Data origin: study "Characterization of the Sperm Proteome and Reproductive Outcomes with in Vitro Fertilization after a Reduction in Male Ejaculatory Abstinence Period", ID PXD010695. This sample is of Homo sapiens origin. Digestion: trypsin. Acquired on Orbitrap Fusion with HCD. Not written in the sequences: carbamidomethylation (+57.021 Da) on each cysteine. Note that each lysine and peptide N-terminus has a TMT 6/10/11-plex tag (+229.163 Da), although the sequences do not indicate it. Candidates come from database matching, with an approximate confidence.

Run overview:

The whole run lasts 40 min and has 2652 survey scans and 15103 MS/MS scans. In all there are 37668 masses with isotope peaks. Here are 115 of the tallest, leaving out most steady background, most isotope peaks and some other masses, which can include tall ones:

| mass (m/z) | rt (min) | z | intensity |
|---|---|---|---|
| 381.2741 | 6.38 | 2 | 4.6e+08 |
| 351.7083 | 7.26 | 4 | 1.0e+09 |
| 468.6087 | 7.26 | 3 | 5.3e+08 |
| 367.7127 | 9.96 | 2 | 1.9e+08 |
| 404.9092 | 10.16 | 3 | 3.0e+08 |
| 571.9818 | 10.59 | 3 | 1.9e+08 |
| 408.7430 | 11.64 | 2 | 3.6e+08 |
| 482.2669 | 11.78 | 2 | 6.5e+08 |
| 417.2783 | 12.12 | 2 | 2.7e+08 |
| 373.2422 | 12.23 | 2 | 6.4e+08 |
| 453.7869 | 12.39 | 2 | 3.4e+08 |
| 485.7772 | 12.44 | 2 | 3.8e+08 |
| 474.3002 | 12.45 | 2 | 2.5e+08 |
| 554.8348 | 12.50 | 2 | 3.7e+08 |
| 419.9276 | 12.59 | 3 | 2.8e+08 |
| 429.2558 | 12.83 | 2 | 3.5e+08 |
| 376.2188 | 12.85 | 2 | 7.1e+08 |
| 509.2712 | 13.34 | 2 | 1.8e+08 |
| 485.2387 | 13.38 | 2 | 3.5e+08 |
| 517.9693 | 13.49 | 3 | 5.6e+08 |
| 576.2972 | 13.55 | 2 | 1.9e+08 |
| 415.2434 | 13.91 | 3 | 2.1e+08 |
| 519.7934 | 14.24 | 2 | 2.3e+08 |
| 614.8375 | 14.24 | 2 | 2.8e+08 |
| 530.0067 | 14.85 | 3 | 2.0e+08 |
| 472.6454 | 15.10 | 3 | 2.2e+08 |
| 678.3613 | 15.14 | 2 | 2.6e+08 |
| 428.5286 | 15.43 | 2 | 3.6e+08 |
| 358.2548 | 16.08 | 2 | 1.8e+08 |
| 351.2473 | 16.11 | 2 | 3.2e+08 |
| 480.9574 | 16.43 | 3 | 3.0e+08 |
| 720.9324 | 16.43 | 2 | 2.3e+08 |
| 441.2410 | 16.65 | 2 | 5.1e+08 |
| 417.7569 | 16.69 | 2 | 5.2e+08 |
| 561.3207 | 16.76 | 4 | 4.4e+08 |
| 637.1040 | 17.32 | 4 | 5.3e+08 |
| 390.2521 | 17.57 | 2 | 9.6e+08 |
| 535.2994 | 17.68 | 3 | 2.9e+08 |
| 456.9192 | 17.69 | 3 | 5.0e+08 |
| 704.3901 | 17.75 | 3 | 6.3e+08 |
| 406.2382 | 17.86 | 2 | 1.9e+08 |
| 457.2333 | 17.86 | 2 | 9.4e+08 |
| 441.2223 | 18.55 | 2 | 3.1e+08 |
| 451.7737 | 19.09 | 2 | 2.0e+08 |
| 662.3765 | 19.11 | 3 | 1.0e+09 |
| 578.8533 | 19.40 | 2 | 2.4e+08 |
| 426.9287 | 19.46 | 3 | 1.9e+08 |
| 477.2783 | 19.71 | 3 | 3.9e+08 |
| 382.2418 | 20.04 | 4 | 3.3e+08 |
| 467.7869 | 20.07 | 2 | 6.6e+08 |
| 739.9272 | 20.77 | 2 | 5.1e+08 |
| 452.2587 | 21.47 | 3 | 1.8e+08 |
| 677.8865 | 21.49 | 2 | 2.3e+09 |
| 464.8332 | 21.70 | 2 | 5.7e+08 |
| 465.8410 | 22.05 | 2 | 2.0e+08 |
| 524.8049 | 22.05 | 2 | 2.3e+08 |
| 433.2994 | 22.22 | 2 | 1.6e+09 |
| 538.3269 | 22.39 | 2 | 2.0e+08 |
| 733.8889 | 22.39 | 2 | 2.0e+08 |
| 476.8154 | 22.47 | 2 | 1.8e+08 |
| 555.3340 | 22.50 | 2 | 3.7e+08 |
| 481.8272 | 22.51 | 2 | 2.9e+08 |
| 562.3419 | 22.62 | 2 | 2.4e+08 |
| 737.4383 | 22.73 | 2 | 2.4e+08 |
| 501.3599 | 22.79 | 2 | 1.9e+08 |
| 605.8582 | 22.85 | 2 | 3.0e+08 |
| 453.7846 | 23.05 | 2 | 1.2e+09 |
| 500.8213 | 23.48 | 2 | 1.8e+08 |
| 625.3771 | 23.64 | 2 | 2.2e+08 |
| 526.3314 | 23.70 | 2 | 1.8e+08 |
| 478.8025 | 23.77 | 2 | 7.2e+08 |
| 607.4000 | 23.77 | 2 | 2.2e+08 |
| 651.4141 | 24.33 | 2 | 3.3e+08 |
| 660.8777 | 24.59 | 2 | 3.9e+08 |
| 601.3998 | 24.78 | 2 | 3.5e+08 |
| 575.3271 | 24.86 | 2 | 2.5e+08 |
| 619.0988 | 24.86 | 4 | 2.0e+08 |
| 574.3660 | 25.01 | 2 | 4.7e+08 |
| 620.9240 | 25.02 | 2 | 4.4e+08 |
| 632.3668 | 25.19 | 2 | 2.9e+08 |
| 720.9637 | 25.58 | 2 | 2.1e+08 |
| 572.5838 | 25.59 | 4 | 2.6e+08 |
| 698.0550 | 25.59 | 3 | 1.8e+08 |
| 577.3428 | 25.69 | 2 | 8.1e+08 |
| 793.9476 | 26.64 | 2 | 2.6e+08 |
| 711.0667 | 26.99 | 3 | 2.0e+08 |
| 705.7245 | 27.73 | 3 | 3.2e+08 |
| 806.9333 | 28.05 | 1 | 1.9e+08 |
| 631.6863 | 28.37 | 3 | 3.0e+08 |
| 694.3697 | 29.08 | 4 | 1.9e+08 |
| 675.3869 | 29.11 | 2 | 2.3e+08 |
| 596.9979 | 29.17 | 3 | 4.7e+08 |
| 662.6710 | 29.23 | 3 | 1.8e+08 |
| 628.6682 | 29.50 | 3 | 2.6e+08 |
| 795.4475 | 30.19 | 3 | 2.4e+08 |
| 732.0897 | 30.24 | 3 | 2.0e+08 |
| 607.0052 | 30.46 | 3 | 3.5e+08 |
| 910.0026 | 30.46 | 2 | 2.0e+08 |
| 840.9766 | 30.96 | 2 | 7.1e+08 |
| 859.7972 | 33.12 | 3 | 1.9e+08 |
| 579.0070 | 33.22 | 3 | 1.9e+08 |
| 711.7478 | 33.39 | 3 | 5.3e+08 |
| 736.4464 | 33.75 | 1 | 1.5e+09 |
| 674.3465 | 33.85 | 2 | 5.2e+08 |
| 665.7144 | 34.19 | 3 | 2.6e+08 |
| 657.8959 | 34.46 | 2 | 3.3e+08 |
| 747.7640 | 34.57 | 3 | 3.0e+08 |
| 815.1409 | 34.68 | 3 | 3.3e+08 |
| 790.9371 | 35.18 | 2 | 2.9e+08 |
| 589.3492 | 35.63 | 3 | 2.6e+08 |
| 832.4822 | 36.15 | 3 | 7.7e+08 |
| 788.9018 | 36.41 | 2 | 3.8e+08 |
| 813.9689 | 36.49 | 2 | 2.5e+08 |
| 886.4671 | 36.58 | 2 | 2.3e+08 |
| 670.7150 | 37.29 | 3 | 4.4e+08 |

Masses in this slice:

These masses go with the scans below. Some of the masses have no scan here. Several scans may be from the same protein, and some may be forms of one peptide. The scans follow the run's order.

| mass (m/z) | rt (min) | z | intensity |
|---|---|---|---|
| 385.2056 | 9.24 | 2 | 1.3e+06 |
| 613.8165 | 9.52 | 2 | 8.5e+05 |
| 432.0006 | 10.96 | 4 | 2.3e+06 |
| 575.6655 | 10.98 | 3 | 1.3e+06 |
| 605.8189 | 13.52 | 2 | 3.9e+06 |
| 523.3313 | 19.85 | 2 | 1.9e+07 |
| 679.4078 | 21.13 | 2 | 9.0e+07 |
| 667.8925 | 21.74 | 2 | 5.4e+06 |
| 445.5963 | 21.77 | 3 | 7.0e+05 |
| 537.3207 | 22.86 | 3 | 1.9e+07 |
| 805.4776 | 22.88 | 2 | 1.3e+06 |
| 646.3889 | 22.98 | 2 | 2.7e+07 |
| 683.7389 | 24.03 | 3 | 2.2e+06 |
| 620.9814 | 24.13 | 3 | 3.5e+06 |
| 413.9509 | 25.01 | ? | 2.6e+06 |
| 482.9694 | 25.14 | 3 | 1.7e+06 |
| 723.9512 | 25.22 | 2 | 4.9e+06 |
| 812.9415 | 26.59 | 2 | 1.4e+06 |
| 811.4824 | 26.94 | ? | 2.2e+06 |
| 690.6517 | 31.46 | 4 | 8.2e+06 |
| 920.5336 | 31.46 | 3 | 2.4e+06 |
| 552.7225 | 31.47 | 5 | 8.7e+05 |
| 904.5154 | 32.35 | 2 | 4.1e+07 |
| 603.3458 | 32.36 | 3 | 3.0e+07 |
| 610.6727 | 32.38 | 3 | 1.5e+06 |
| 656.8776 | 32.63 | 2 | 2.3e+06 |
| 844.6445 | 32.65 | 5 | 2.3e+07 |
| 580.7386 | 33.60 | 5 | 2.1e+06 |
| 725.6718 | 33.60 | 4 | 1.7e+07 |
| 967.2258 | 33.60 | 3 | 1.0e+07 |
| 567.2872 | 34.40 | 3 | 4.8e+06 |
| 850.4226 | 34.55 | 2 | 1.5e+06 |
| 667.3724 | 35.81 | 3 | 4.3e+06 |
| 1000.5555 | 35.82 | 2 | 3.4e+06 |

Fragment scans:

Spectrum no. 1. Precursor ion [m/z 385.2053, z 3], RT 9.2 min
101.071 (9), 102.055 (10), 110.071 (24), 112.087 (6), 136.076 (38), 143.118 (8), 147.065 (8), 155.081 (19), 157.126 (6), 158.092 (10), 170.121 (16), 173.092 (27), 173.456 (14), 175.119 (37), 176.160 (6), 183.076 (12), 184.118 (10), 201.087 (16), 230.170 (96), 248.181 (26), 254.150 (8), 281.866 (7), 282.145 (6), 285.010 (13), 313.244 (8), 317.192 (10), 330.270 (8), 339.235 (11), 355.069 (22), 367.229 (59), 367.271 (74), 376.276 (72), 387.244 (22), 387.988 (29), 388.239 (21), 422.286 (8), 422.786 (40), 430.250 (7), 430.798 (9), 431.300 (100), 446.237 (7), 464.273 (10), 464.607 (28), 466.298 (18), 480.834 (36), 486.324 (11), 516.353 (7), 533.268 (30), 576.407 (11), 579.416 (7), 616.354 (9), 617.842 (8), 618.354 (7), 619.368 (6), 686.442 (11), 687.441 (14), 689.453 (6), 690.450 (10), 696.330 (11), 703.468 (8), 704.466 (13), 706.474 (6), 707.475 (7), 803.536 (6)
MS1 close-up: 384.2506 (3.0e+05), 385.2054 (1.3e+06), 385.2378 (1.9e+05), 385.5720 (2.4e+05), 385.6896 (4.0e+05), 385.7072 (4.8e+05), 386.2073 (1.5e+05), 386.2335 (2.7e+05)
Call: no peptide assigned

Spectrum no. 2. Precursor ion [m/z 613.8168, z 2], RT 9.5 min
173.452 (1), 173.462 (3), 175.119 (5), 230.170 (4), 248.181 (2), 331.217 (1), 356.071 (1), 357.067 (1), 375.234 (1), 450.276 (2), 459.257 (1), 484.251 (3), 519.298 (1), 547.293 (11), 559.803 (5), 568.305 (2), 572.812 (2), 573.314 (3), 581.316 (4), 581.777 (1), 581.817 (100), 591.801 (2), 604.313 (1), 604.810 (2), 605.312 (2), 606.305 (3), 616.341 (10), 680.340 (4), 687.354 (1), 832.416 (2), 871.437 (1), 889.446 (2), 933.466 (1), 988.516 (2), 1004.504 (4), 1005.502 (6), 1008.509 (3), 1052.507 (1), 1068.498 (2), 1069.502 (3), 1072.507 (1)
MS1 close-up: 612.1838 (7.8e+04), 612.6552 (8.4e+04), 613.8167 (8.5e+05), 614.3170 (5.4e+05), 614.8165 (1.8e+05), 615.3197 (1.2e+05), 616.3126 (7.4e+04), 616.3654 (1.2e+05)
Call: TTN(deam)GM(ox)TTVR - 0.98
Assigned peaks:
- y1+, 175.12
- intact tag, 230.17
- b1+, 331.22
- y3+, 375.23
- y4-NH3+, 459.26
- a3+, 519.30
- b3+, 547.29
- precursor-CH4SO++, 581.82
- b4+, 604.31
- precursor-H2O++, 604.81
- precursor-H2O++ iso1, 605.31
- y6-CH4SO+, 616.34
- y6+, 680.34
- b5-CH4SO+, 687.35
- y8-CH4SO+, 832.42
- b7-CH4SO+, 889.45
- b8-CH4SO+, 988.52
- b8+, 1052.51

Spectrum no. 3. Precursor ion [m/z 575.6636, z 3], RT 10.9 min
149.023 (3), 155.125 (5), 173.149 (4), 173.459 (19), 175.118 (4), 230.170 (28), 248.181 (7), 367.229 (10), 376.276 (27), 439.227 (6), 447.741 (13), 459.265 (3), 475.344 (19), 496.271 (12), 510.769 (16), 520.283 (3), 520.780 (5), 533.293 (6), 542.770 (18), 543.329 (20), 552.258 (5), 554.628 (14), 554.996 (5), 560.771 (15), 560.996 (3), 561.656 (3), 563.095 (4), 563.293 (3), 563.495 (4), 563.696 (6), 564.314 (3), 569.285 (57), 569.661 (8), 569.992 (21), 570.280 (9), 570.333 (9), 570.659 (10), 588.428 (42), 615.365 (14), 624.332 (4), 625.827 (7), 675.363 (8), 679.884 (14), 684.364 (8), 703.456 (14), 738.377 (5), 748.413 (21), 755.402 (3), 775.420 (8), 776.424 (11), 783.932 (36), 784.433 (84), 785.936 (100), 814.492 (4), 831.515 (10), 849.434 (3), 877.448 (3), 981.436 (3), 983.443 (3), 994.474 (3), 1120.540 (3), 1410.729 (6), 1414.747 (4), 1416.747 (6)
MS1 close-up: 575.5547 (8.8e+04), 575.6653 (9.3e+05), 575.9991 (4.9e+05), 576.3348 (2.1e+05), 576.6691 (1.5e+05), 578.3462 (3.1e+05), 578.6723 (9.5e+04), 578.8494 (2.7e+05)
Call: HEQNRQDLVK - 0.99
Assigned peaks:
- intact tag, 230.17
- b1+, 367.23
- y1+, 376.28
- b5-NH3++, 439.23
- b5++, 447.74
- y2+, 475.34
- b2+, 496.27
- b7-NH3++, 560.77
- b7++, 569.29
- precursor-H2O+++, 569.66
- precursor-NH3+++, 569.99
- y3+, 588.43
- y8++, 615.37
- b3+, 624.33
- b8++, 625.83
- b9++, 675.36
- y9++, 679.88
- y4+, 703.46
- b4+, 738.38
- y5-NH3+, 814.49
- y5+, 831.52
- b5-NH3+, 877.45
- b7-NH3+, 1120.54

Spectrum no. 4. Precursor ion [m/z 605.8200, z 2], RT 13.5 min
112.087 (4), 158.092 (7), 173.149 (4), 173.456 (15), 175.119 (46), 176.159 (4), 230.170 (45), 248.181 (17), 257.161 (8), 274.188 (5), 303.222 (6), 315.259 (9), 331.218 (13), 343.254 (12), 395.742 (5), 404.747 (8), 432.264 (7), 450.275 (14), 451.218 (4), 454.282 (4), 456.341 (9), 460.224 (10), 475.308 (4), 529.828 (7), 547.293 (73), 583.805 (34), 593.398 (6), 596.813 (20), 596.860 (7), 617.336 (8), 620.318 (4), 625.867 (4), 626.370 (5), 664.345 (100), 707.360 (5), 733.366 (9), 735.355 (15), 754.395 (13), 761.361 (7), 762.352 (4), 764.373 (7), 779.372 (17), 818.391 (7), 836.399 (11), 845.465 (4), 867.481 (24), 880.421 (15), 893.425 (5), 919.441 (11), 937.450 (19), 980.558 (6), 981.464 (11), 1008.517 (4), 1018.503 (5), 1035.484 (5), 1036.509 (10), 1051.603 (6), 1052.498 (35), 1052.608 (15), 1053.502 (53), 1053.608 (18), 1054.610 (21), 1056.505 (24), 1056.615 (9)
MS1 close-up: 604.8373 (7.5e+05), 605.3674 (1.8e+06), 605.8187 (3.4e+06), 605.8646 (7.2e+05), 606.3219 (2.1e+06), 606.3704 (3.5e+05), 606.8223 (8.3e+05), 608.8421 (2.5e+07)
Relative to scan 2, this peptide measures about 15.99 Da lighter. Recurring here: that scan's b1+, b3+ and y1+. Shifted by that mass: that scan's y6+ to 664.35.
Call: TTN(deam)GMTTVR - 0.99
Assigned peaks:
- immonium R-NH3, 112.09
- y1-NH3+, 158.09
- y1+, 175.12
- intact tag, 230.17
- y2-NH3+, 257.16
- y2+, 274.19
- a1+, 303.22
- b1+, 331.22
- b2+, 432.26
- b3+, 547.29
- precursor-H2O++, 596.81
- y6+, 664.35
- a5+, 707.36
- b5+, 735.36
- y7-H2O+, 761.36
- y7-NH3+, 762.35
- y7+, 779.37
- b6-H2O+, 818.39
- b6+, 836.40
- y8+, 880.42
- b7-H2O+, 919.44
- b7+, 937.45
- b8-H2O+, 1018.50

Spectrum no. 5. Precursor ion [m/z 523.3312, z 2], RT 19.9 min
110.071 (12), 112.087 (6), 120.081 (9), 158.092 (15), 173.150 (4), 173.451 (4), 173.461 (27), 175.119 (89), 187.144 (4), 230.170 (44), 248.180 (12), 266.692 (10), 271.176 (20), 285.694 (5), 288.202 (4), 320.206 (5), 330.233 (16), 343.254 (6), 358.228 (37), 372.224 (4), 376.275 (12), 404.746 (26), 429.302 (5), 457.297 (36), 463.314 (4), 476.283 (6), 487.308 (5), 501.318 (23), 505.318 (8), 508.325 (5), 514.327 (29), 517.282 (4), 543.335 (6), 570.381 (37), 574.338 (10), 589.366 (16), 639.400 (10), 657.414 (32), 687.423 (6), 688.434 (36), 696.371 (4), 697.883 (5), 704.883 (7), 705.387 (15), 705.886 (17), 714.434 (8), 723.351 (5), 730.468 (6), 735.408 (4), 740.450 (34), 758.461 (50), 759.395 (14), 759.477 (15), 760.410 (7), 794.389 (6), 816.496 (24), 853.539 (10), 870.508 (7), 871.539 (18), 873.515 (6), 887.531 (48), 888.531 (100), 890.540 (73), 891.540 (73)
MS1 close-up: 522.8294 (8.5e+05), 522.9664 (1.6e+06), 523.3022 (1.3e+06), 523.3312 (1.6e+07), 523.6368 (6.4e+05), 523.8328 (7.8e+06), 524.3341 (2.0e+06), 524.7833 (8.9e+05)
Call: QVLSTLR - 0.99
Assigned peaks:
- immonium R-NH3, 112.09
- y1-NH3+, 158.09
- y1+, 175.12
- intact tag, 230.17
- y2-NH3+, 271.18
- y2+, 288.20
- a1+, 330.23
- b1+, 358.23
- y3-NH3+, 372.22
- a2+, 429.30
- b2+, 457.30
- y4+, 476.28
- precursor-H2O++, 514.33
- b3+, 570.38
- y5+, 589.37
- b4-H2O+, 639.40
- b4+, 657.41
- y6+, 688.43
- a5+, 730.47
- b5-H2O+, 740.45
- b5+, 758.46
- b6-H2O+, 853.54
- b6+, 871.54

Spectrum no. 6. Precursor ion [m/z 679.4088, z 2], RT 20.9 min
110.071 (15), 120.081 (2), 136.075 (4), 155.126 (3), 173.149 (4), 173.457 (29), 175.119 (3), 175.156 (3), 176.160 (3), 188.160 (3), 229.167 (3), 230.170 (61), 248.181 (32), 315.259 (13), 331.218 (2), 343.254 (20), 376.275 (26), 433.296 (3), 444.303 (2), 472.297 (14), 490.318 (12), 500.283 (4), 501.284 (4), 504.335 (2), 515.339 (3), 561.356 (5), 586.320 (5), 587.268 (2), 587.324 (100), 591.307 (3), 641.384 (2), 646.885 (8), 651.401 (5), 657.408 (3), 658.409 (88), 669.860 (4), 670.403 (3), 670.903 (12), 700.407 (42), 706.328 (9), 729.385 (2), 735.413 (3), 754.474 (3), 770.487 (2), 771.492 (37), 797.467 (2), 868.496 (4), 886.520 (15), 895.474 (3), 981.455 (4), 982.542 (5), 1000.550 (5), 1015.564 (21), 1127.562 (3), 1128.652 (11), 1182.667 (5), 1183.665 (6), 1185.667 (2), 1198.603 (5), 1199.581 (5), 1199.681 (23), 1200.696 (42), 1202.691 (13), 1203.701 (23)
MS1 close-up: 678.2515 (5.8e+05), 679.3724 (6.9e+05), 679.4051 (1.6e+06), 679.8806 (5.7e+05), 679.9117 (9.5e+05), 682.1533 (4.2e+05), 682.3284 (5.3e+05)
Call: IEDIPANK - 0.99
Assigned peaks:
- intact tag, 230.17
- a1+, 315.26
- b1+, 343.25
- y1+, 376.28
- a2+, 444.30
- b2+, 472.30
- y2+, 490.32
- y3+, 561.36
- b3+, 587.32
- y4-NH3+, 641.38
- y4+, 658.41
- precursor-H2O++, 670.40
- b4+, 700.41
- y5+, 771.49
- b5+, 797.47
- b6+, 868.50
- y6+, 886.52
- b7+, 982.54
- y7+, 1015.56

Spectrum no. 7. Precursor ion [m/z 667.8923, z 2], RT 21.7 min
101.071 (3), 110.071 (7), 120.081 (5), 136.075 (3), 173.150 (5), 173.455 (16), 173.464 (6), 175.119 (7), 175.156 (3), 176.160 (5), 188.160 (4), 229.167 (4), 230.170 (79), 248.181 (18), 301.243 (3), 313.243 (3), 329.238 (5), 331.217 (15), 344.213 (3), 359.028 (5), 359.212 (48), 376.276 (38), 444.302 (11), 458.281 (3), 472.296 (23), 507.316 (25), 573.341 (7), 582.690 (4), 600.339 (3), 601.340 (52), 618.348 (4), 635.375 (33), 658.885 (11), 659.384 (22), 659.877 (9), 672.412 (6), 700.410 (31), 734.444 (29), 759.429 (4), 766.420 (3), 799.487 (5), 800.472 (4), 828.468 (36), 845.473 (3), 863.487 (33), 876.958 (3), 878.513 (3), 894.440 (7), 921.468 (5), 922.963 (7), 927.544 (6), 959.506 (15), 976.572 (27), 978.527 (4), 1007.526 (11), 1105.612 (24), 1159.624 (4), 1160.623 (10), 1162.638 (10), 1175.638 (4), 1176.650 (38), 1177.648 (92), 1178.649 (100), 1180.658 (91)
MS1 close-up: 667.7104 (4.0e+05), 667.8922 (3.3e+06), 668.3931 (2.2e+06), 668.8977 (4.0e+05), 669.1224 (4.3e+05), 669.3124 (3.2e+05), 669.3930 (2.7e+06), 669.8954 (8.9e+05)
Call: EIEVQMK - 0.99
Assigned peaks:
- immonium Q, 101.07
- intact tag, 230.17
- a1+, 331.22
- b1+, 359.21
- y1+, 376.28
- a2+, 444.30
- b2+, 472.30
- y2+, 507.32
- a3+, 573.34
- b3+, 601.34
- y3-NH3+, 618.35
- y3+, 635.38
- precursor-H2O++, 658.89
- precursor-NH3++, 659.38
- a4+, 672.41
- b4+, 700.41
- y4+, 734.44
- a5+, 800.47
- b5+, 828.47
- y5-H2O+, 845.47
- y5+, 863.49
- b6+, 959.51
- y6+, 976.57

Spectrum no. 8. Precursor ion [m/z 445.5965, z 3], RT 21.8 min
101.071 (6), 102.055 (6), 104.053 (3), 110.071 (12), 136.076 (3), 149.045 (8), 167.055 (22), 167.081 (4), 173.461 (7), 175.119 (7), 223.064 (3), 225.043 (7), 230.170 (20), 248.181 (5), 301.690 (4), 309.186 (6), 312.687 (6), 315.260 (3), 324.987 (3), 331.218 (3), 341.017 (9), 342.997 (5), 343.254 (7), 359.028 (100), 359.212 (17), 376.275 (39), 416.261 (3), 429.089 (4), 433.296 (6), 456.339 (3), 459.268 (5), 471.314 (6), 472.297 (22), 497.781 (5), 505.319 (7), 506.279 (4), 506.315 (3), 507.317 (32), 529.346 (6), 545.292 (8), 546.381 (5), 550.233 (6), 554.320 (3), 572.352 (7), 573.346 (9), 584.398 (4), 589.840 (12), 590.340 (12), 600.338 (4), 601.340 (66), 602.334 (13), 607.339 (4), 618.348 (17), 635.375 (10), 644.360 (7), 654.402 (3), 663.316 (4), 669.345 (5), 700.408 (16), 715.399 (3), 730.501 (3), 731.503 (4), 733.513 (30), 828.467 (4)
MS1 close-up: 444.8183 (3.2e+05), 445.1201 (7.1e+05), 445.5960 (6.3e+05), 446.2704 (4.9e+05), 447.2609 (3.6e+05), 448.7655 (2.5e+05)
The same neutral mass as scan 7, at another charge and at about the same time. Recurring here: scan 7's b1+, b2+, b3+, b4+, b5+, y1+, y2+ and y3+.
Call: EIEVQMK - 0.98
Assigned peaks:
- immonium Q, 101.07
- immonium E, 102.06
- immonium M, 104.05
- intact tag, 230.17
- a1+, 331.22
- b1+, 359.21
- y1+, 376.28
- b2+, 472.30
- y2+, 507.32
- a3+, 573.35
- b3+, 601.34
- y3-NH3+, 618.35
- y3+, 635.38
- b4+, 700.41
- b5+, 828.47

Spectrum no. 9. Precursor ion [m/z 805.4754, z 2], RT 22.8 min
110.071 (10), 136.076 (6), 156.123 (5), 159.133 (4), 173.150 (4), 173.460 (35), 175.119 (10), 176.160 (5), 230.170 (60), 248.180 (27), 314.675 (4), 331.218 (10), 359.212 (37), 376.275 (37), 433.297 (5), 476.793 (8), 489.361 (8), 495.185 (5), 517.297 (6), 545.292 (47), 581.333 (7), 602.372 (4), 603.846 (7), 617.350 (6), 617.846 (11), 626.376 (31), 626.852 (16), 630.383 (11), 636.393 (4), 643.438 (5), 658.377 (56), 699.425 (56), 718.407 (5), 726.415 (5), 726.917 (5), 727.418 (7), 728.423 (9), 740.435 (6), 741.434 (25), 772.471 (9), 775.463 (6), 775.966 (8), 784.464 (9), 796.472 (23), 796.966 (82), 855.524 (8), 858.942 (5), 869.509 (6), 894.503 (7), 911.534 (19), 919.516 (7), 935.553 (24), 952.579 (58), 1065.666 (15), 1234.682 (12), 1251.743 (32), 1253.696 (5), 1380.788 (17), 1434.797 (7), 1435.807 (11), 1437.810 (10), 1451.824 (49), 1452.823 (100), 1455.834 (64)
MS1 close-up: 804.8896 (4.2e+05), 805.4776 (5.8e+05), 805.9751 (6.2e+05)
Call: EWIPRPPEK - 0.99
Assigned peaks:
- intact tag, 230.17
- a1+, 331.22
- b1+, 359.21
- y1+, 376.28
- y6++, 476.79
- a2+, 517.30
- b2+, 545.29
- y3+, 602.37
- b8++, 617.85
- y8++, 626.38
- a3+, 630.38
- b3+, 658.38
- y4+, 699.43
- precursor-H2O++, 796.47
- precursor-NH3++, 796.97
- y5+, 855.52
- b5-NH3+, 894.50
- b5+, 911.53
- y6-NH3+, 935.55
- y6+, 952.58
- y7+, 1065.67
- b8+, 1234.68
- y8+, 1251.74

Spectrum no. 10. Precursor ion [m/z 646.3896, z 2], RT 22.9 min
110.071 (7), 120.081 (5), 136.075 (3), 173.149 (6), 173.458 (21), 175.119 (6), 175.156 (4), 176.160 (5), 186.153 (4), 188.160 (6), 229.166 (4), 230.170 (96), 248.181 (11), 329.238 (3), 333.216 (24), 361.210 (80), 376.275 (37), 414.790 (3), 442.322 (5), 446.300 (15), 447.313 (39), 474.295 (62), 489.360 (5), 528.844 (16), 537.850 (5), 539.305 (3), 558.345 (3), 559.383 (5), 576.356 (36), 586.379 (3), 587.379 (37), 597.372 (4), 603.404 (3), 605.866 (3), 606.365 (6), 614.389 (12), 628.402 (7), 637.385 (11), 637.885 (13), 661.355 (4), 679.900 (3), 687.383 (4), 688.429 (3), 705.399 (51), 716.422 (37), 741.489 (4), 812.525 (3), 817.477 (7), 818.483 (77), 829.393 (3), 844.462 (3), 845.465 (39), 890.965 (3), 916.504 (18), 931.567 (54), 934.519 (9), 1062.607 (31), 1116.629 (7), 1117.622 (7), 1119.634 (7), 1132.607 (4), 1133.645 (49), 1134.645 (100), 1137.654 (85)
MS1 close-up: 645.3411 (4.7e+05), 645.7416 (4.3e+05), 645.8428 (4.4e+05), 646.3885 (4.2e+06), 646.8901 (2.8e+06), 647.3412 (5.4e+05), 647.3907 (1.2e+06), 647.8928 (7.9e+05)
Call: MIIEEAK - 0.98
Assigned peaks:
- intact tag, 230.17
- a1+, 333.22
- b1+, 361.21
- y1+, 376.28
- a2+, 446.30
- y2+, 447.31
- b2+, 474.30
- y3-H2O+, 558.35
- a3+, 559.38
- y3+, 576.36
- b3+, 587.38
- precursor-H2O++, 637.39
- precursor-H2O++ iso1, 637.89
- y4-H2O+, 687.38
- a4+, 688.43
- y4+, 705.40
- b4+, 716.42
- y5+, 818.48
- b5+, 845.47
- b6+, 916.50
- y6+, 931.57

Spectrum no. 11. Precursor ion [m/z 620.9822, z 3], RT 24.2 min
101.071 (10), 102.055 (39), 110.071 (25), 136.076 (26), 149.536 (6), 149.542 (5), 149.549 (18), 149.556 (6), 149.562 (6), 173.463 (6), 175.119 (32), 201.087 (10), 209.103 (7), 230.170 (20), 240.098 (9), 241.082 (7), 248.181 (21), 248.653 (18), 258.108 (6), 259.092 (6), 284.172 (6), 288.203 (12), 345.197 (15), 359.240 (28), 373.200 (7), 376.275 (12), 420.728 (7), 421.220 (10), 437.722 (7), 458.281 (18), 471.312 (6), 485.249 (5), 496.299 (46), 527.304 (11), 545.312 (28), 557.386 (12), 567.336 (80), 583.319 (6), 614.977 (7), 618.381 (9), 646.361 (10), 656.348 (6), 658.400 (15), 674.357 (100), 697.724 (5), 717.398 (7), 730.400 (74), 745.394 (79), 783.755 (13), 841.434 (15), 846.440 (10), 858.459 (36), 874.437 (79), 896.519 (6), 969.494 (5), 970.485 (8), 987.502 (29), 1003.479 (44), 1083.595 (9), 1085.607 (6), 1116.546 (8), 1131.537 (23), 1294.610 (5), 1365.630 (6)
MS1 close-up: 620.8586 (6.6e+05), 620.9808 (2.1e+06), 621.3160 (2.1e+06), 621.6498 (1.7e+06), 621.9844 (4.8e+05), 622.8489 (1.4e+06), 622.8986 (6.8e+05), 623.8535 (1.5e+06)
Call: DLSEAEEQYAHALR - 0.99
Assigned peaks:
- immonium Q, 101.07
- immonium E, 102.06
- immonium H, 110.07
- immonium Y, 136.08
- y1+, 175.12
- internal EA, 201.09
- internal AH, 209.10
- intact tag, 230.17
- internal EQ-H2O, 240.10
- internal EE-H2O, 241.08
- y4++, 248.65
- internal EQ, 258.11
- internal EE, 259.09
- y5++, 284.17
- y2+, 288.20
- b1+, 345.20
- y3+, 359.24
- y7-NH3++, 421.22
- b2+, 458.28
- y8-H2O++, 485.25
- y4+, 496.30
- b3-H2O+, 527.30
- b3+, 545.31
- y5+, 567.34
- precursor-H2O+++, 614.98
- a4+, 646.36
- b4-H2O+, 656.35
- b4+, 674.36
- a5+, 717.40
- y6+, 730.40
- b5+, 745.39
- y7-NH3+, 841.43
- a6+, 846.44
- y7+, 858.46
- b6+, 874.44
- y8-H2O+, 969.49
- y8+, 987.50
- b7+, 1003.48
- y9+, 1116.55
- b8+, 1131.54
- b9+, 1294.61
- b10+, 1365.63

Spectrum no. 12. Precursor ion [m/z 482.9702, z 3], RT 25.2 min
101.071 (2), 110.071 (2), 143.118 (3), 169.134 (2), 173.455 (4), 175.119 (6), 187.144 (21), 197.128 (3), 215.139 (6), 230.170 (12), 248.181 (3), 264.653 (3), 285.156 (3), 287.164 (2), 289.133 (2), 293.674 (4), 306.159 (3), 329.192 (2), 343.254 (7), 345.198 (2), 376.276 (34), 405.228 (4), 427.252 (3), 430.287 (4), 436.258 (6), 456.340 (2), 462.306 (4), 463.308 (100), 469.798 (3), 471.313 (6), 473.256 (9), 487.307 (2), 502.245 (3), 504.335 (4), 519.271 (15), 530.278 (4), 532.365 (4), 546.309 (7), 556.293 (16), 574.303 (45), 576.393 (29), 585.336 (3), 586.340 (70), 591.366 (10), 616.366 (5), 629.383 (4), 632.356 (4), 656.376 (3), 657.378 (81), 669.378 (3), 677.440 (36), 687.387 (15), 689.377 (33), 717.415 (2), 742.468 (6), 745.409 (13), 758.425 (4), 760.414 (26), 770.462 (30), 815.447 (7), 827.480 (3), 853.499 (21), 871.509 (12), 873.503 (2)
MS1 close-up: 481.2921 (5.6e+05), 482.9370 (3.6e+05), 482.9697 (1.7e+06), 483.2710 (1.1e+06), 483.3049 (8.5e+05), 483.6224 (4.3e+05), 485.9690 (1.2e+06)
Call: LQDAITISK - 0.99
Assigned peaks:
- immonium Q, 101.07
- internal IT-CO, 187.14
- internal IT-H2O, 197.13
- internal IT, 215.14
- intact tag, 230.17
- b1+, 343.25
- y1+, 376.28
- y2+, 463.31
- b2+, 471.31
- y3+, 576.39
- b3+, 586.34
- a4+, 629.38
- b4+, 657.38
- y4+, 677.44
- a5+, 742.47
- b5+, 770.46
- b6-H2O+, 853.50
- b6+, 871.51

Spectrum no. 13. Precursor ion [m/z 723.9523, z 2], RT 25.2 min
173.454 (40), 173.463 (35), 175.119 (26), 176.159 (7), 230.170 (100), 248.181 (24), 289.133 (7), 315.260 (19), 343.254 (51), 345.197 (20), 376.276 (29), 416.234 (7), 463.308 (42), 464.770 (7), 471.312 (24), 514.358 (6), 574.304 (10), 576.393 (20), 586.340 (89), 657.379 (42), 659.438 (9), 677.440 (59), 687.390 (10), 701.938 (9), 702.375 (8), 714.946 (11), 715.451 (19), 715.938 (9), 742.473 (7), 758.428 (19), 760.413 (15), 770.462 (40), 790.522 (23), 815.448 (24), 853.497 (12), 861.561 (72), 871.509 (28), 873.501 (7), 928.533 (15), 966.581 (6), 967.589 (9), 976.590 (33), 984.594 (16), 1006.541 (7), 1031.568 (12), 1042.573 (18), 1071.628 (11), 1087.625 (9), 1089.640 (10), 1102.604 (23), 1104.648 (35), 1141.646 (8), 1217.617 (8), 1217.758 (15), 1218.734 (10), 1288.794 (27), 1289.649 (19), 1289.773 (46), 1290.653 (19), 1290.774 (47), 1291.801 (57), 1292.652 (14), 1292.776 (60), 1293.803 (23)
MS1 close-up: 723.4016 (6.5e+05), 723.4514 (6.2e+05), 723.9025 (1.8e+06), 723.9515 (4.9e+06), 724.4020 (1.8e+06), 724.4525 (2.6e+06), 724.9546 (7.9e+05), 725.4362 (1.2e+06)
The same neutral mass as scan 12, at another charge and at about the same time. Recurring here: that scan's b3+, b4+, b5+, b6+, y1+, y2+, y3+ and y4+.
Call: LQDAITISK - 0.99
Assigned peaks:
- intact tag, 230.17
- a1+, 315.26
- b1+, 343.25
- y1+, 376.28
- y2+, 463.31
- b2+, 471.31
- y3+, 576.39
- b3+, 586.34
- b4+, 657.38
- y4+, 677.44
- precursor-H2O++, 714.95
- b5+, 770.46
- y5+, 790.52
- b6-H2O+, 853.50
- y6+, 861.56
- b6+, 871.51
- b7-H2O+, 966.58
- y7+, 976.59
- b7+, 984.59
- b8+, 1071.63
- y8-NH3+, 1087.63
- y8+, 1104.65

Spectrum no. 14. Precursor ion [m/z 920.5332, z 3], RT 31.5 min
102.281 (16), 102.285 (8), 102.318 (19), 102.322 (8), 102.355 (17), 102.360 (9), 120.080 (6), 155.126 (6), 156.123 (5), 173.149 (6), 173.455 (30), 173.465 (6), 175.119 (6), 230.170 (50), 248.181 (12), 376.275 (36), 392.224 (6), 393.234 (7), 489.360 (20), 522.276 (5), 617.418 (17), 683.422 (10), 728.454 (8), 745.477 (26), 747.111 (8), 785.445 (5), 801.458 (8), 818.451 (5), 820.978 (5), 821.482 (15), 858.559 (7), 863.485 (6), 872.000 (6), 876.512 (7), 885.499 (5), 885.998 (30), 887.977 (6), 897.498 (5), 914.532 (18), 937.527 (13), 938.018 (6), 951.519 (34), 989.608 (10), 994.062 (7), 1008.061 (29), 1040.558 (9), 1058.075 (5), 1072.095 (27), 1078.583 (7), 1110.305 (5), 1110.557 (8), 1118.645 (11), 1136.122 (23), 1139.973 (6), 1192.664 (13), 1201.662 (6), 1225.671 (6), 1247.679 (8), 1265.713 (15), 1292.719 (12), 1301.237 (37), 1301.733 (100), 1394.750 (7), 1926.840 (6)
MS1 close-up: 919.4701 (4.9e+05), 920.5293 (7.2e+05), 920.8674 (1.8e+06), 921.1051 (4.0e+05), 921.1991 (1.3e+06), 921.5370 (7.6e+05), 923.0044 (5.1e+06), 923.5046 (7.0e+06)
Call: YEKEKFEEMIQQIK - 0.99
Assigned peaks:
- immonium F, 120.08
- intact tag, 230.17
- y1+, 376.28
- b1+, 393.23
- y2+, 489.36
- b2+, 522.28
- y3+, 617.42
- b5++, 683.42
- y4-NH3+, 728.45
- y4+, 745.48
- b7++, 821.48
- y5+, 858.56
- y10++, 876.51
- b8++, 886.00
- precursor-H2O+++, 914.53
- b9++, 951.52
- y6+, 989.61
- b10++, 1008.06
- b11++, 1072.10
- y7+, 1118.65
- b12++, 1136.12
- b13++, 1192.66
- y8+, 1247.68
- y9+, 1394.75

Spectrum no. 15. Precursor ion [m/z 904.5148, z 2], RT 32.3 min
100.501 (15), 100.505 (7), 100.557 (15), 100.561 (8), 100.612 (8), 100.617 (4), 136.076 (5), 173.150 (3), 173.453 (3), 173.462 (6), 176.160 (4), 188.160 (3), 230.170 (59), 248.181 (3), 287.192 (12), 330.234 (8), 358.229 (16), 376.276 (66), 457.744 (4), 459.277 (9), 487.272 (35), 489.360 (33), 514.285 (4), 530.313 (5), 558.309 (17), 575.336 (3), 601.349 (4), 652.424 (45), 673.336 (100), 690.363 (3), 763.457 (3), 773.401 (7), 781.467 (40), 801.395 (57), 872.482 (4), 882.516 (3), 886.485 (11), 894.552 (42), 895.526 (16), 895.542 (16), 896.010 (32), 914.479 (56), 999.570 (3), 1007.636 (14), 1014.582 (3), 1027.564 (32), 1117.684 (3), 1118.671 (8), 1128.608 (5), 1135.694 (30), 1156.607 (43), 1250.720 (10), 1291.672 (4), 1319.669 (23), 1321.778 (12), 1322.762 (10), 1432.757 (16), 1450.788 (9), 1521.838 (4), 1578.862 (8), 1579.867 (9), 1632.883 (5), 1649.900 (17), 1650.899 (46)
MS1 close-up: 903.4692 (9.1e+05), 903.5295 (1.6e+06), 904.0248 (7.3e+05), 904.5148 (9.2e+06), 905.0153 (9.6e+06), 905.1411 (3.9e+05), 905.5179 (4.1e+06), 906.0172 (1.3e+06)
Call: GAEADQIIEYLK - 0.99
Assigned peaks:
- immonium Y, 136.08
- intact tag, 230.17
- b1+, 287.19
- a2+, 330.23
- b2+, 358.23
- y1+, 376.28
- a3+, 459.28
- b3+, 487.27
- y2+, 489.36
- a4+, 530.31
- b4+, 558.31
- y3+, 652.42
- b5+, 673.34
- y4-H2O+, 763.46
- a6+, 773.40
- y4+, 781.47
- b6+, 801.40
- a7+, 886.49
- y5+, 894.55
- precursor-NH3++, 896.01
- b7+, 914.48
- a8+, 999.57
- y6+, 1007.64
- b8+, 1027.56
- y7-H2O+, 1117.68
- y7-NH3+, 1118.67
- a9+, 1128.61
- y7+, 1135.69
- b9+, 1156.61
- y8+, 1250.72
- a10+, 1291.67
- b10+, 1319.67
- b11+, 1432.76
- y11+, 1521.84

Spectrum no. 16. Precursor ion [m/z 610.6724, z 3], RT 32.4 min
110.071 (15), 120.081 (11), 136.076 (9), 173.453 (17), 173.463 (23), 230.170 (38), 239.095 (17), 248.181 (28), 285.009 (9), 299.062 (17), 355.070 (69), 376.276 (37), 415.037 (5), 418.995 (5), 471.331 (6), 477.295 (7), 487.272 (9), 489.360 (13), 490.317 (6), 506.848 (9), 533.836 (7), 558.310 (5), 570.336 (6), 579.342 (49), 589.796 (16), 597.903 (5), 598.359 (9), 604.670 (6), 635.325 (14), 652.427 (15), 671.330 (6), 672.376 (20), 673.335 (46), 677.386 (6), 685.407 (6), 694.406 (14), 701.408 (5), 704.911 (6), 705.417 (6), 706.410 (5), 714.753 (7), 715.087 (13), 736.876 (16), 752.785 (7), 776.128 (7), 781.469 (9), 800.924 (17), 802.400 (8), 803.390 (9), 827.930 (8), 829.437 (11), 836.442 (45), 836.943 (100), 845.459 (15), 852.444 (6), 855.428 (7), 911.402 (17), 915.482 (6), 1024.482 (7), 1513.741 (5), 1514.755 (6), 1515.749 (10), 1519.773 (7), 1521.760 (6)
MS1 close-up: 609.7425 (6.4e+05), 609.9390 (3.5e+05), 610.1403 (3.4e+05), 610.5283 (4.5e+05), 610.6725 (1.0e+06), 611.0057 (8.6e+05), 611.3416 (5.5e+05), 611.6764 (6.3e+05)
Call: no confident match

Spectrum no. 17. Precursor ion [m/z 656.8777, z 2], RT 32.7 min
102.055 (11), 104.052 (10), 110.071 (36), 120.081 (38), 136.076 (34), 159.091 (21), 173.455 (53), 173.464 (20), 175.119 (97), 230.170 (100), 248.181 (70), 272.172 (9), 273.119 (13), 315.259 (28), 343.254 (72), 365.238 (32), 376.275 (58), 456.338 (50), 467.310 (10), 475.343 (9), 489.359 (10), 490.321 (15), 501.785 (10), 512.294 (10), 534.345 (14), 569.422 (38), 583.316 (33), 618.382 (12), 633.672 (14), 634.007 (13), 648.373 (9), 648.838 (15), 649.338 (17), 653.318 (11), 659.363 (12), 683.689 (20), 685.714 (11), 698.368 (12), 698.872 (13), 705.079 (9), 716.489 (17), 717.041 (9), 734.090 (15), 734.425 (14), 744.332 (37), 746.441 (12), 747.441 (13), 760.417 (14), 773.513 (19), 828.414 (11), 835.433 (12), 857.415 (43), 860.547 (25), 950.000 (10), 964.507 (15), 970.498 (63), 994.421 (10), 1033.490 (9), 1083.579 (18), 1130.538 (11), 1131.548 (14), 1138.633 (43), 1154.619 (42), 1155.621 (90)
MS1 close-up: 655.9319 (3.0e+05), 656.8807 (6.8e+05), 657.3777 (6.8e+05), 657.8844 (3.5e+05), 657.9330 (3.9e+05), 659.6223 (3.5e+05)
Call: LLIFGSYDR - 0.99
Assigned peaks:
- immonium F, 120.08
- immonium Y, 136.08
- y1+, 175.12
- intact tag, 230.17
- y2-NH3+, 273.12
- a1+, 315.26
- b1+, 343.25
- b2+, 456.34
- b3+, 569.42
- b4+, 716.49
- y6+, 744.33
- b5+, 773.51
- y7+, 857.42
- b6+, 860.55
- y8+, 970.50
- b8+, 1138.63

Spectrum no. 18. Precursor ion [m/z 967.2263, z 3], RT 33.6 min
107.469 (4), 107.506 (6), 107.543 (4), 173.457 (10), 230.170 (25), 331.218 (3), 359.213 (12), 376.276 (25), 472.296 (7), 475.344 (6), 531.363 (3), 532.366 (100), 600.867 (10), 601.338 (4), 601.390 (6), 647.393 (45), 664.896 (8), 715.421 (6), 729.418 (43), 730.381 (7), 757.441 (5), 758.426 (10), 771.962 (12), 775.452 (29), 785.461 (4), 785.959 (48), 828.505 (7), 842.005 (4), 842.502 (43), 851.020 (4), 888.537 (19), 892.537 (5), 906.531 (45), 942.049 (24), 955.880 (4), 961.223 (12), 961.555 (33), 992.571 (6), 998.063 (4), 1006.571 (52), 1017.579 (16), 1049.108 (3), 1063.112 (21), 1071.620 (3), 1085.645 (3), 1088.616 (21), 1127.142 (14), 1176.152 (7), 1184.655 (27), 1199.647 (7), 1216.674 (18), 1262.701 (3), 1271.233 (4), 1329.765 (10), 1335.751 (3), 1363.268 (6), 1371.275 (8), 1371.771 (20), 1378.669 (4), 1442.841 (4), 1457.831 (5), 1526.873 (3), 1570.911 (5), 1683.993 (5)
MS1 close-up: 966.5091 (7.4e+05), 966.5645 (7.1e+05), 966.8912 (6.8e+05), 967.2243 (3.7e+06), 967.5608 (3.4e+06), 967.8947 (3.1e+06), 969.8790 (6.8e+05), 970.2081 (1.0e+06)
Call: EIEELKQELIQAEIQN(deam)GVK - 0.99
Assigned peaks:
- intact tag, 230.17
- a1+, 331.22
- b1+, 359.21
- y1+, 376.28
- b2+, 472.30
- y2+, 475.34
- y3+, 532.37
- b6++, 600.87
- b3+, 601.34
- y4+, 647.39
- b7++, 664.90
- b8++, 729.42
- b4+, 730.38
- y5-NH3+, 758.43
- y5+, 775.45
- b9++, 785.96
- b10++, 842.50
- y6+, 888.54
- b11++, 906.53
- b12++, 942.05
- precursor-H2O+++, 961.22
- precursor-NH3+++, 961.56
- b13-NH3++, 998.06
- b13++, 1006.57
- y7+, 1017.58
- b14++, 1063.11
- y15++, 1085.65
- y8+, 1088.62
- b15++, 1127.14
- b16-NH3++, 1176.15
- b16++, 1184.66
- y9-NH3+, 1199.65
- y9+, 1216.67
- b18++, 1262.70
- y18++, 1271.23
- y10+, 1329.77
- y11+, 1442.84
- b8+, 1457.83
- b9+, 1570.91
- b10+, 1683.99

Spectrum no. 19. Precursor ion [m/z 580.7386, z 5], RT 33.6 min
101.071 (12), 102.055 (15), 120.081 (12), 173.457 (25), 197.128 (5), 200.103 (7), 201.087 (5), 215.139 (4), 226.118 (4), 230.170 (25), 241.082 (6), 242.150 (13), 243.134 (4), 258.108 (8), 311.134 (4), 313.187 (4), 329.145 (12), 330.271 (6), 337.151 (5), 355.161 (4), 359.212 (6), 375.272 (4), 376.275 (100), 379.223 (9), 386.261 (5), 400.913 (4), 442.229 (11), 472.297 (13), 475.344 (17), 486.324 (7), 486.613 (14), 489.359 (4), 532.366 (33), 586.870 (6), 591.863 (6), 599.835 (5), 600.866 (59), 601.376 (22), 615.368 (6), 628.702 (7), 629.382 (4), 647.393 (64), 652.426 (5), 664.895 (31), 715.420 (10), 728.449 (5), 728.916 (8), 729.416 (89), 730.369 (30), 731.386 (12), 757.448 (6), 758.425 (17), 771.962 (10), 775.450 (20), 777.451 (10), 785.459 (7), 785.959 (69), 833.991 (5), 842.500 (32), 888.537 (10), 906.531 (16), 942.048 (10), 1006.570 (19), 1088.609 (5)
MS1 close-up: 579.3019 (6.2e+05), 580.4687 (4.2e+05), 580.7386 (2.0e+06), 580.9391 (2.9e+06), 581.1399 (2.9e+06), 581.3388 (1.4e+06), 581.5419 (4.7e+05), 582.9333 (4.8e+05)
The same neutral mass as scan 18, in a different charge state and at about the same time. The peaks in common include that scan's b13++, y1+, y2+, y3+, y4+, y5+, y6+ and y8+.
Call: EIEELKQELIQAEIQN(deam)GVK - 0.99
Assigned peaks:
- immonium Q, 101.07
- immonium E, 102.06
- internal QA, 200.10
- internal AE, 201.09
- internal IE-CO, 215.14
- intact tag, 230.17
- internal IQ, 242.15
- internal IE, 243.13
- internal QE, 258.11
- internal QAE-H2O, 311.13
- internal IQA, 313.19
- internal QAE, 329.15
- b1+, 359.21
- y1+, 376.28
- internal IQAE, 442.23
- b2+, 472.30
- y2+, 475.34
- internal KQ, 486.32
- y3+, 532.37
- b6-H2O++, 591.86
- y9-H2O++, 599.84
- b6++, 600.87
- internal KQE, 615.37
- y4-H2O+, 629.38
- y4+, 647.39
- b7++, 664.90
- internal ELKQ, 728.45
- b8++, 729.42
- y5-NH3+, 758.43
- y5+, 775.45
- b9-NH3++, 777.45
- b9++, 785.96
- b10-NH3++, 833.99
- b10++, 842.50
- y6+, 888.54
- b11++, 906.53
- b12++, 942.05
- b13++, 1006.57
- y8+, 1088.61

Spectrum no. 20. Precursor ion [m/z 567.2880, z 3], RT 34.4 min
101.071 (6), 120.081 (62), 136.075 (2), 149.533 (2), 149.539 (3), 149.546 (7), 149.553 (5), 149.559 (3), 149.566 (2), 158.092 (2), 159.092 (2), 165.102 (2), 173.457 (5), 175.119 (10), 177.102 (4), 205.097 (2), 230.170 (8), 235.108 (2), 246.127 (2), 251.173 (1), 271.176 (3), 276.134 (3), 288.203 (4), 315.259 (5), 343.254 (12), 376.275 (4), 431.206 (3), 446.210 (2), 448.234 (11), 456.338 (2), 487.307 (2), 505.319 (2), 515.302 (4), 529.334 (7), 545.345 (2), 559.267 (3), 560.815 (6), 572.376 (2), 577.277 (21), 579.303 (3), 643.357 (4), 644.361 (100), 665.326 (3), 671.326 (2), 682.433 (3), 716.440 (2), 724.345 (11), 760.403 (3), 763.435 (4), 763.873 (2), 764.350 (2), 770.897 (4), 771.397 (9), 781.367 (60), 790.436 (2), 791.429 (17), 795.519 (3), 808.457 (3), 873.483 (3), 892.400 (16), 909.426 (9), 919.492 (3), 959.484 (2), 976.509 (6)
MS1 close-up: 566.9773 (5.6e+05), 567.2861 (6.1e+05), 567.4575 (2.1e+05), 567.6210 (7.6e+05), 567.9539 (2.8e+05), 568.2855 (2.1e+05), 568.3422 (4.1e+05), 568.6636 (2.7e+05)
Call: LWDFQGFECIR - 0.99
Assigned peaks:
- immonium Q, 101.07
- immonium F, 120.08
- y1-NH3+, 158.09
- immonium W, 159.09
- y1+, 175.12
- internal GF-CO, 177.10
- internal GF, 205.10
- intact tag, 230.17
- y2-NH3+, 271.18
- internal FQ, 276.13
- y2+, 288.20
- a1+, 315.26
- b1+, 343.25
- y3-NH3+, 431.21
- y7-H2O++, 446.21
- y3+, 448.23
- b2+, 529.33
- y4-H2O+, 559.27
- y4+, 577.28
- b3+, 644.36
- y5+, 724.35
- a4+, 763.44
- y6+, 781.37
- b4+, 791.43
- y7-NH3+, 892.40
- y7+, 909.43
- b5+, 919.49
- b6-NH3+, 959.48
- b6+, 976.51

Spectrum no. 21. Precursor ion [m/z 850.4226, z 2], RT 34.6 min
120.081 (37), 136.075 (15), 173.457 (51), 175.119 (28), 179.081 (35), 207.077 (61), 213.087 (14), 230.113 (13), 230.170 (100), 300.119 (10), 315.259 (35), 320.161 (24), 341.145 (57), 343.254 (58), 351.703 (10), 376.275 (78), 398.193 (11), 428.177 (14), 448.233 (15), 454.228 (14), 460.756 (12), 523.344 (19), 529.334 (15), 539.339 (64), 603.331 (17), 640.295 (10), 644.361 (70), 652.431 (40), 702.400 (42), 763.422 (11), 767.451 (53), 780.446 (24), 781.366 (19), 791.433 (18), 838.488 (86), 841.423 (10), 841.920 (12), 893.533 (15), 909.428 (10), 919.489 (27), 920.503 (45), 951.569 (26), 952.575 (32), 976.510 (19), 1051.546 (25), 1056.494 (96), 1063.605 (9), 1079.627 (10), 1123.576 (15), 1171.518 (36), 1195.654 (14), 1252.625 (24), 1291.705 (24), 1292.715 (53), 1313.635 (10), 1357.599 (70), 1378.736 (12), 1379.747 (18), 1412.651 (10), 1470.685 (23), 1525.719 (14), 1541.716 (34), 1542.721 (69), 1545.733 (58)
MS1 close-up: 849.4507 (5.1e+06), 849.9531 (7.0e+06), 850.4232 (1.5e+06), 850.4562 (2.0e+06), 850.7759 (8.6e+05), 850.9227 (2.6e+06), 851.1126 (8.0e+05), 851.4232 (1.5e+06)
The same neutral mass as scan 20, in a different charge state and at about the same time. The peaks in common include scan 20's b3+, b4+, b5+, b6+, y1+, y3+, y6+ and y7+.
Call: LWDFQGFECIR - 0.90
Assigned peaks:
- immonium F, 120.08
- y1+, 175.12
- intact tag, 230.17
- a1+, 315.26
- b1+, 343.25
- y3+, 448.23
- b2+, 529.33
- b3+, 644.36
- y6+, 781.37
- b4+, 791.43
- precursor-H2O++, 841.42
- precursor-NH3++, 841.92
- y7+, 909.43
- b5+, 919.49
- b6+, 976.51
- y8+, 1056.49
- b7+, 1123.58
- y9+, 1171.52
- b8+, 1252.63
- y10+, 1357.60
- b9+, 1412.65

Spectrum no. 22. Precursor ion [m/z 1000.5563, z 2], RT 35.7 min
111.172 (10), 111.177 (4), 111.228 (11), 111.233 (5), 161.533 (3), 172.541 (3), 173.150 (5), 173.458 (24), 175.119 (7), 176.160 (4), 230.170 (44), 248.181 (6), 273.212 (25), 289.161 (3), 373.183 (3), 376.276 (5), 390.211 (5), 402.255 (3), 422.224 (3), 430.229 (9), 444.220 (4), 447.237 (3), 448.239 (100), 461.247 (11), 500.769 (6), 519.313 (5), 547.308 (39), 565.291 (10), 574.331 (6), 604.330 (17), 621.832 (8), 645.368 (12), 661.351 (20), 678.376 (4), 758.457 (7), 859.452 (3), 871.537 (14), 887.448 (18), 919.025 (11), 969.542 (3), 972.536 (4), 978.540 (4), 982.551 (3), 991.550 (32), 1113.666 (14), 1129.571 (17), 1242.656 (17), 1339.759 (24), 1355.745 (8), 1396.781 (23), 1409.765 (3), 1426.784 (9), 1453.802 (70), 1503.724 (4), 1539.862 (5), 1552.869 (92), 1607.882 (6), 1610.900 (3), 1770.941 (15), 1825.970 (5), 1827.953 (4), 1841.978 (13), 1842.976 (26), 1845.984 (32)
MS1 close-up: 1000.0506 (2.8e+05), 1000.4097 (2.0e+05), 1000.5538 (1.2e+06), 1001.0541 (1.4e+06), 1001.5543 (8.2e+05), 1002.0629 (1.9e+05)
Call: W(diox)VGGPEIELIAIATGGR - 0.90
Assigned peaks:
- y1+, 175.12
- intact tag, 230.17
- y3+, 289.16
- y4-NH3+, 373.18
- y4+, 390.21
- y5-NH3+, 444.22
- b1+, 448.24
- y5+, 461.25
- a2+, 519.31
- b2+, 547.31
- y6+, 574.33
- b3+, 604.33
- y7+, 645.37
- b4+, 661.35
- y8+, 758.46
- a6+, 859.45
- y9+, 871.54
- b6+, 887.45
- precursor-H2O++, 991.55
- y11+, 1113.67
- b8+, 1129.57
- b9+, 1242.66
- y13+, 1339.76
- b10+, 1355.75
- y14+, 1396.78
- b11+, 1426.78
- y15+, 1453.80
- b12+, 1539.86
- y16+, 1552.87
- b13+, 1610.90

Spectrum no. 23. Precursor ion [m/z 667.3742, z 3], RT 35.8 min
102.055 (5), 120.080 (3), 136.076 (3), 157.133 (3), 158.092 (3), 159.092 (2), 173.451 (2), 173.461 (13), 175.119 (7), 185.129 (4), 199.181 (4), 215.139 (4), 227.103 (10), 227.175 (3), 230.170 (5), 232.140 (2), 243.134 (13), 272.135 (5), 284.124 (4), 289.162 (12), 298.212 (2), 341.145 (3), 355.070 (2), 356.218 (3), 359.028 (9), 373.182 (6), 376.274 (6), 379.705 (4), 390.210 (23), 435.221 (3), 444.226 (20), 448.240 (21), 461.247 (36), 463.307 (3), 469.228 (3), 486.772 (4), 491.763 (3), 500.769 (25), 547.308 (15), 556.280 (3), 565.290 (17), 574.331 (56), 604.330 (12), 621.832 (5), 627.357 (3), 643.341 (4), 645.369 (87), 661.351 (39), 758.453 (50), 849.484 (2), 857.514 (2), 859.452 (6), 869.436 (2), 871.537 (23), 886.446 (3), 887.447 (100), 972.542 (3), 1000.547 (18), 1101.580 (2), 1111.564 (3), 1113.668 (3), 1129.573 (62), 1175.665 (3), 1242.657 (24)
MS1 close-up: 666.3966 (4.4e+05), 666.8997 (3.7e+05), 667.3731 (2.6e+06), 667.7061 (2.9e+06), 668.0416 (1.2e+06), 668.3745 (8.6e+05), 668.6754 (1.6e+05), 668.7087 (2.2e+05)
The same neutral mass as scan 22, at another charge and at about the same time. Recurring here: scan 22's y3+, y4+, y5+, y6+, y7+, y8+, y9+ and y11+.
Call: W(diox)VGGPEIELIAIATGGR - 0.90
Assigned peaks:
- immonium E, 102.06
- internal IA-CO, 157.13
- y1-NH3+, 158.09
- immonium W, 159.09
- y1+, 175.12
- internal IA, 185.13
- internal LI-CO, 199.18
- internal EI-CO, 215.14
- internal PE, 227.10
- internal LI, 227.18
- intact tag, 230.17
- y2+, 232.14
- internal EI, 243.13
- y3-NH3+, 272.14
- internal GPE, 284.12
- y3+, 289.16
- internal LIA, 298.21
- internal GGPE, 341.15
- internal IEL, 356.22
- y4-NH3+, 373.18
- y4+, 390.21
- b1+, 448.24
- y5+, 461.25
- internal PEIE, 469.23
- b2+, 547.31
- y6+, 574.33
- b3+, 604.33
- y7-H2O+, 627.36
- b4-H2O+, 643.34
- y7+, 645.37
- b4+, 661.35
- y8+, 758.45
- a6+, 859.45
- b6-H2O+, 869.44
- y9+, 871.54
- b6+, 887.45
- a8+, 1101.58
- b8-H2O+, 1111.56
- y11+, 1113.67
- b8+, 1129.57
- b9+, 1242.66

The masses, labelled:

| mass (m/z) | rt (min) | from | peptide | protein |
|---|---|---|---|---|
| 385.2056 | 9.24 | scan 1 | not assigned | - |
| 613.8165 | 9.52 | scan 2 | TTN(deam)GM(ox)TTVR | SLC15A2 |
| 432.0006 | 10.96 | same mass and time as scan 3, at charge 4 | HEQNRQDLVK | ARMC6 |
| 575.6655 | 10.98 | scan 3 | HEQNRQDLVK | ARMC6 |
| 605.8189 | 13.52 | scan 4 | TTN(deam)GMTTVR | SLC15A2 |
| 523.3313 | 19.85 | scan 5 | QVLSTLR | ARMC6 |
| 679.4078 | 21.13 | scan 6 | IEDIPANK | SLC15A2 |
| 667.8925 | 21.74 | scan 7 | EIEVQMK | CCDC65 |
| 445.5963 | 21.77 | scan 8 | EIEVQMK | CCDC65 |
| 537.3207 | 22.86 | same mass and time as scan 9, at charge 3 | EWIPRPPEK | PAFAH1B1 |
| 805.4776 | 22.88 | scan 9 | EWIPRPPEK | PAFAH1B1 |
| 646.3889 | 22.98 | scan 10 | MIIEEAK | CCT5 (or a close relative) |
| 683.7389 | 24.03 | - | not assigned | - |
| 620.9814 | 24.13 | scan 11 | DLSEAEEQYAHALR | CCDC65 |
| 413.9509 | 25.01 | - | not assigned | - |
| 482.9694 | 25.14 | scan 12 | LQDAITISK | CCDC65 |
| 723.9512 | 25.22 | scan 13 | LQDAITISK | CCDC65 |
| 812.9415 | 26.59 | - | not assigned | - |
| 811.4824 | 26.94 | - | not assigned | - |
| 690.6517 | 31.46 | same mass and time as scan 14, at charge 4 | YEKEKFEEMIQQIK | CCT5 |
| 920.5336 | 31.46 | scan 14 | YEKEKFEEMIQQIK | CCT5 |
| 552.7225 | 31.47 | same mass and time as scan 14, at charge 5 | YEKEKFEEMIQQIK | CCT5 |
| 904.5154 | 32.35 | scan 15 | GAEADQIIEYLK | AIMP1 |
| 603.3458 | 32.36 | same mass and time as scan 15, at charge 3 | GAEADQIIEYLK | AIMP1 |
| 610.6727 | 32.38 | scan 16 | not assigned | - |
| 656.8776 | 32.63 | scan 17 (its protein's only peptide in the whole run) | LLIFGSYDR | PDZD8 (rests on one peptide) |
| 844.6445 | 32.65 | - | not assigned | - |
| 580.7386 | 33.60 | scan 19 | EIEELKQELIQAEIQN(deam)GVK | AIMP1 |
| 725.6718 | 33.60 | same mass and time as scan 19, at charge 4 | EIEELKQELIQAEIQN(deam)GVK | AIMP1 |
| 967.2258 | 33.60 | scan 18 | EIEELKQELIQAEIQN(deam)GVK | AIMP1 |
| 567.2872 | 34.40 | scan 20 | LWDFQGFECIR | PAFAH1B1 |
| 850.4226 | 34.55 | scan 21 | LWDFQGFECIR | PAFAH1B1 |
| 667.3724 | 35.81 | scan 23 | W(diox)VGGPEIELIAIATGGR | CCT5 |
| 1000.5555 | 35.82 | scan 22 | W(diox)VGGPEIELIAIATGGR | CCT5 |

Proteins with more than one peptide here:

- Scans 2, 4 and 6: 2 peptides of Solute carrier family 15 member 2 (SLC15A2, Q16348). These scans cover residues 510-518 and 598-605 of its 729 residues.
- Scans 3 and 5: 2 peptides of Armadillo repeat-containing protein 6 (ARMC6, Q6NXE6). These scans cover residues 209-218 and 346-352 of its 501 residues.
- Scans 7, 8, 11, 12 and 13: 3 peptides of Dynein regulatory complex subunit 2 (CCDC65, Q8IXS2). These scans cover residues 105-118, 257-263 and 268-276 of its 484 residues.
- Scans 9, 20 and 21: 2 peptides of Platelet-activating factor acetylhydrolase IB subunit beta (PAFAH1B1, P43034). These scans cover residues 93-101 and 176-186 of its 410 residues.
- Scans 10, 14, 22 and 23: 3 peptides of T-complex protein 1 subunit epsilon (CCT5, P48643). These scans cover residues 280-293, 324-340 and 393-399 of its 541 residues. 1 of the peptides could also come from a close relative.
- Scans 15, 18 and 19: 2 peptides of Aminoacyl tRNA synthase complex-interacting multifunctional protein 1 (AIMP1, Q12904). These scans cover residues 15-26 and 58-76 of its 312 residues.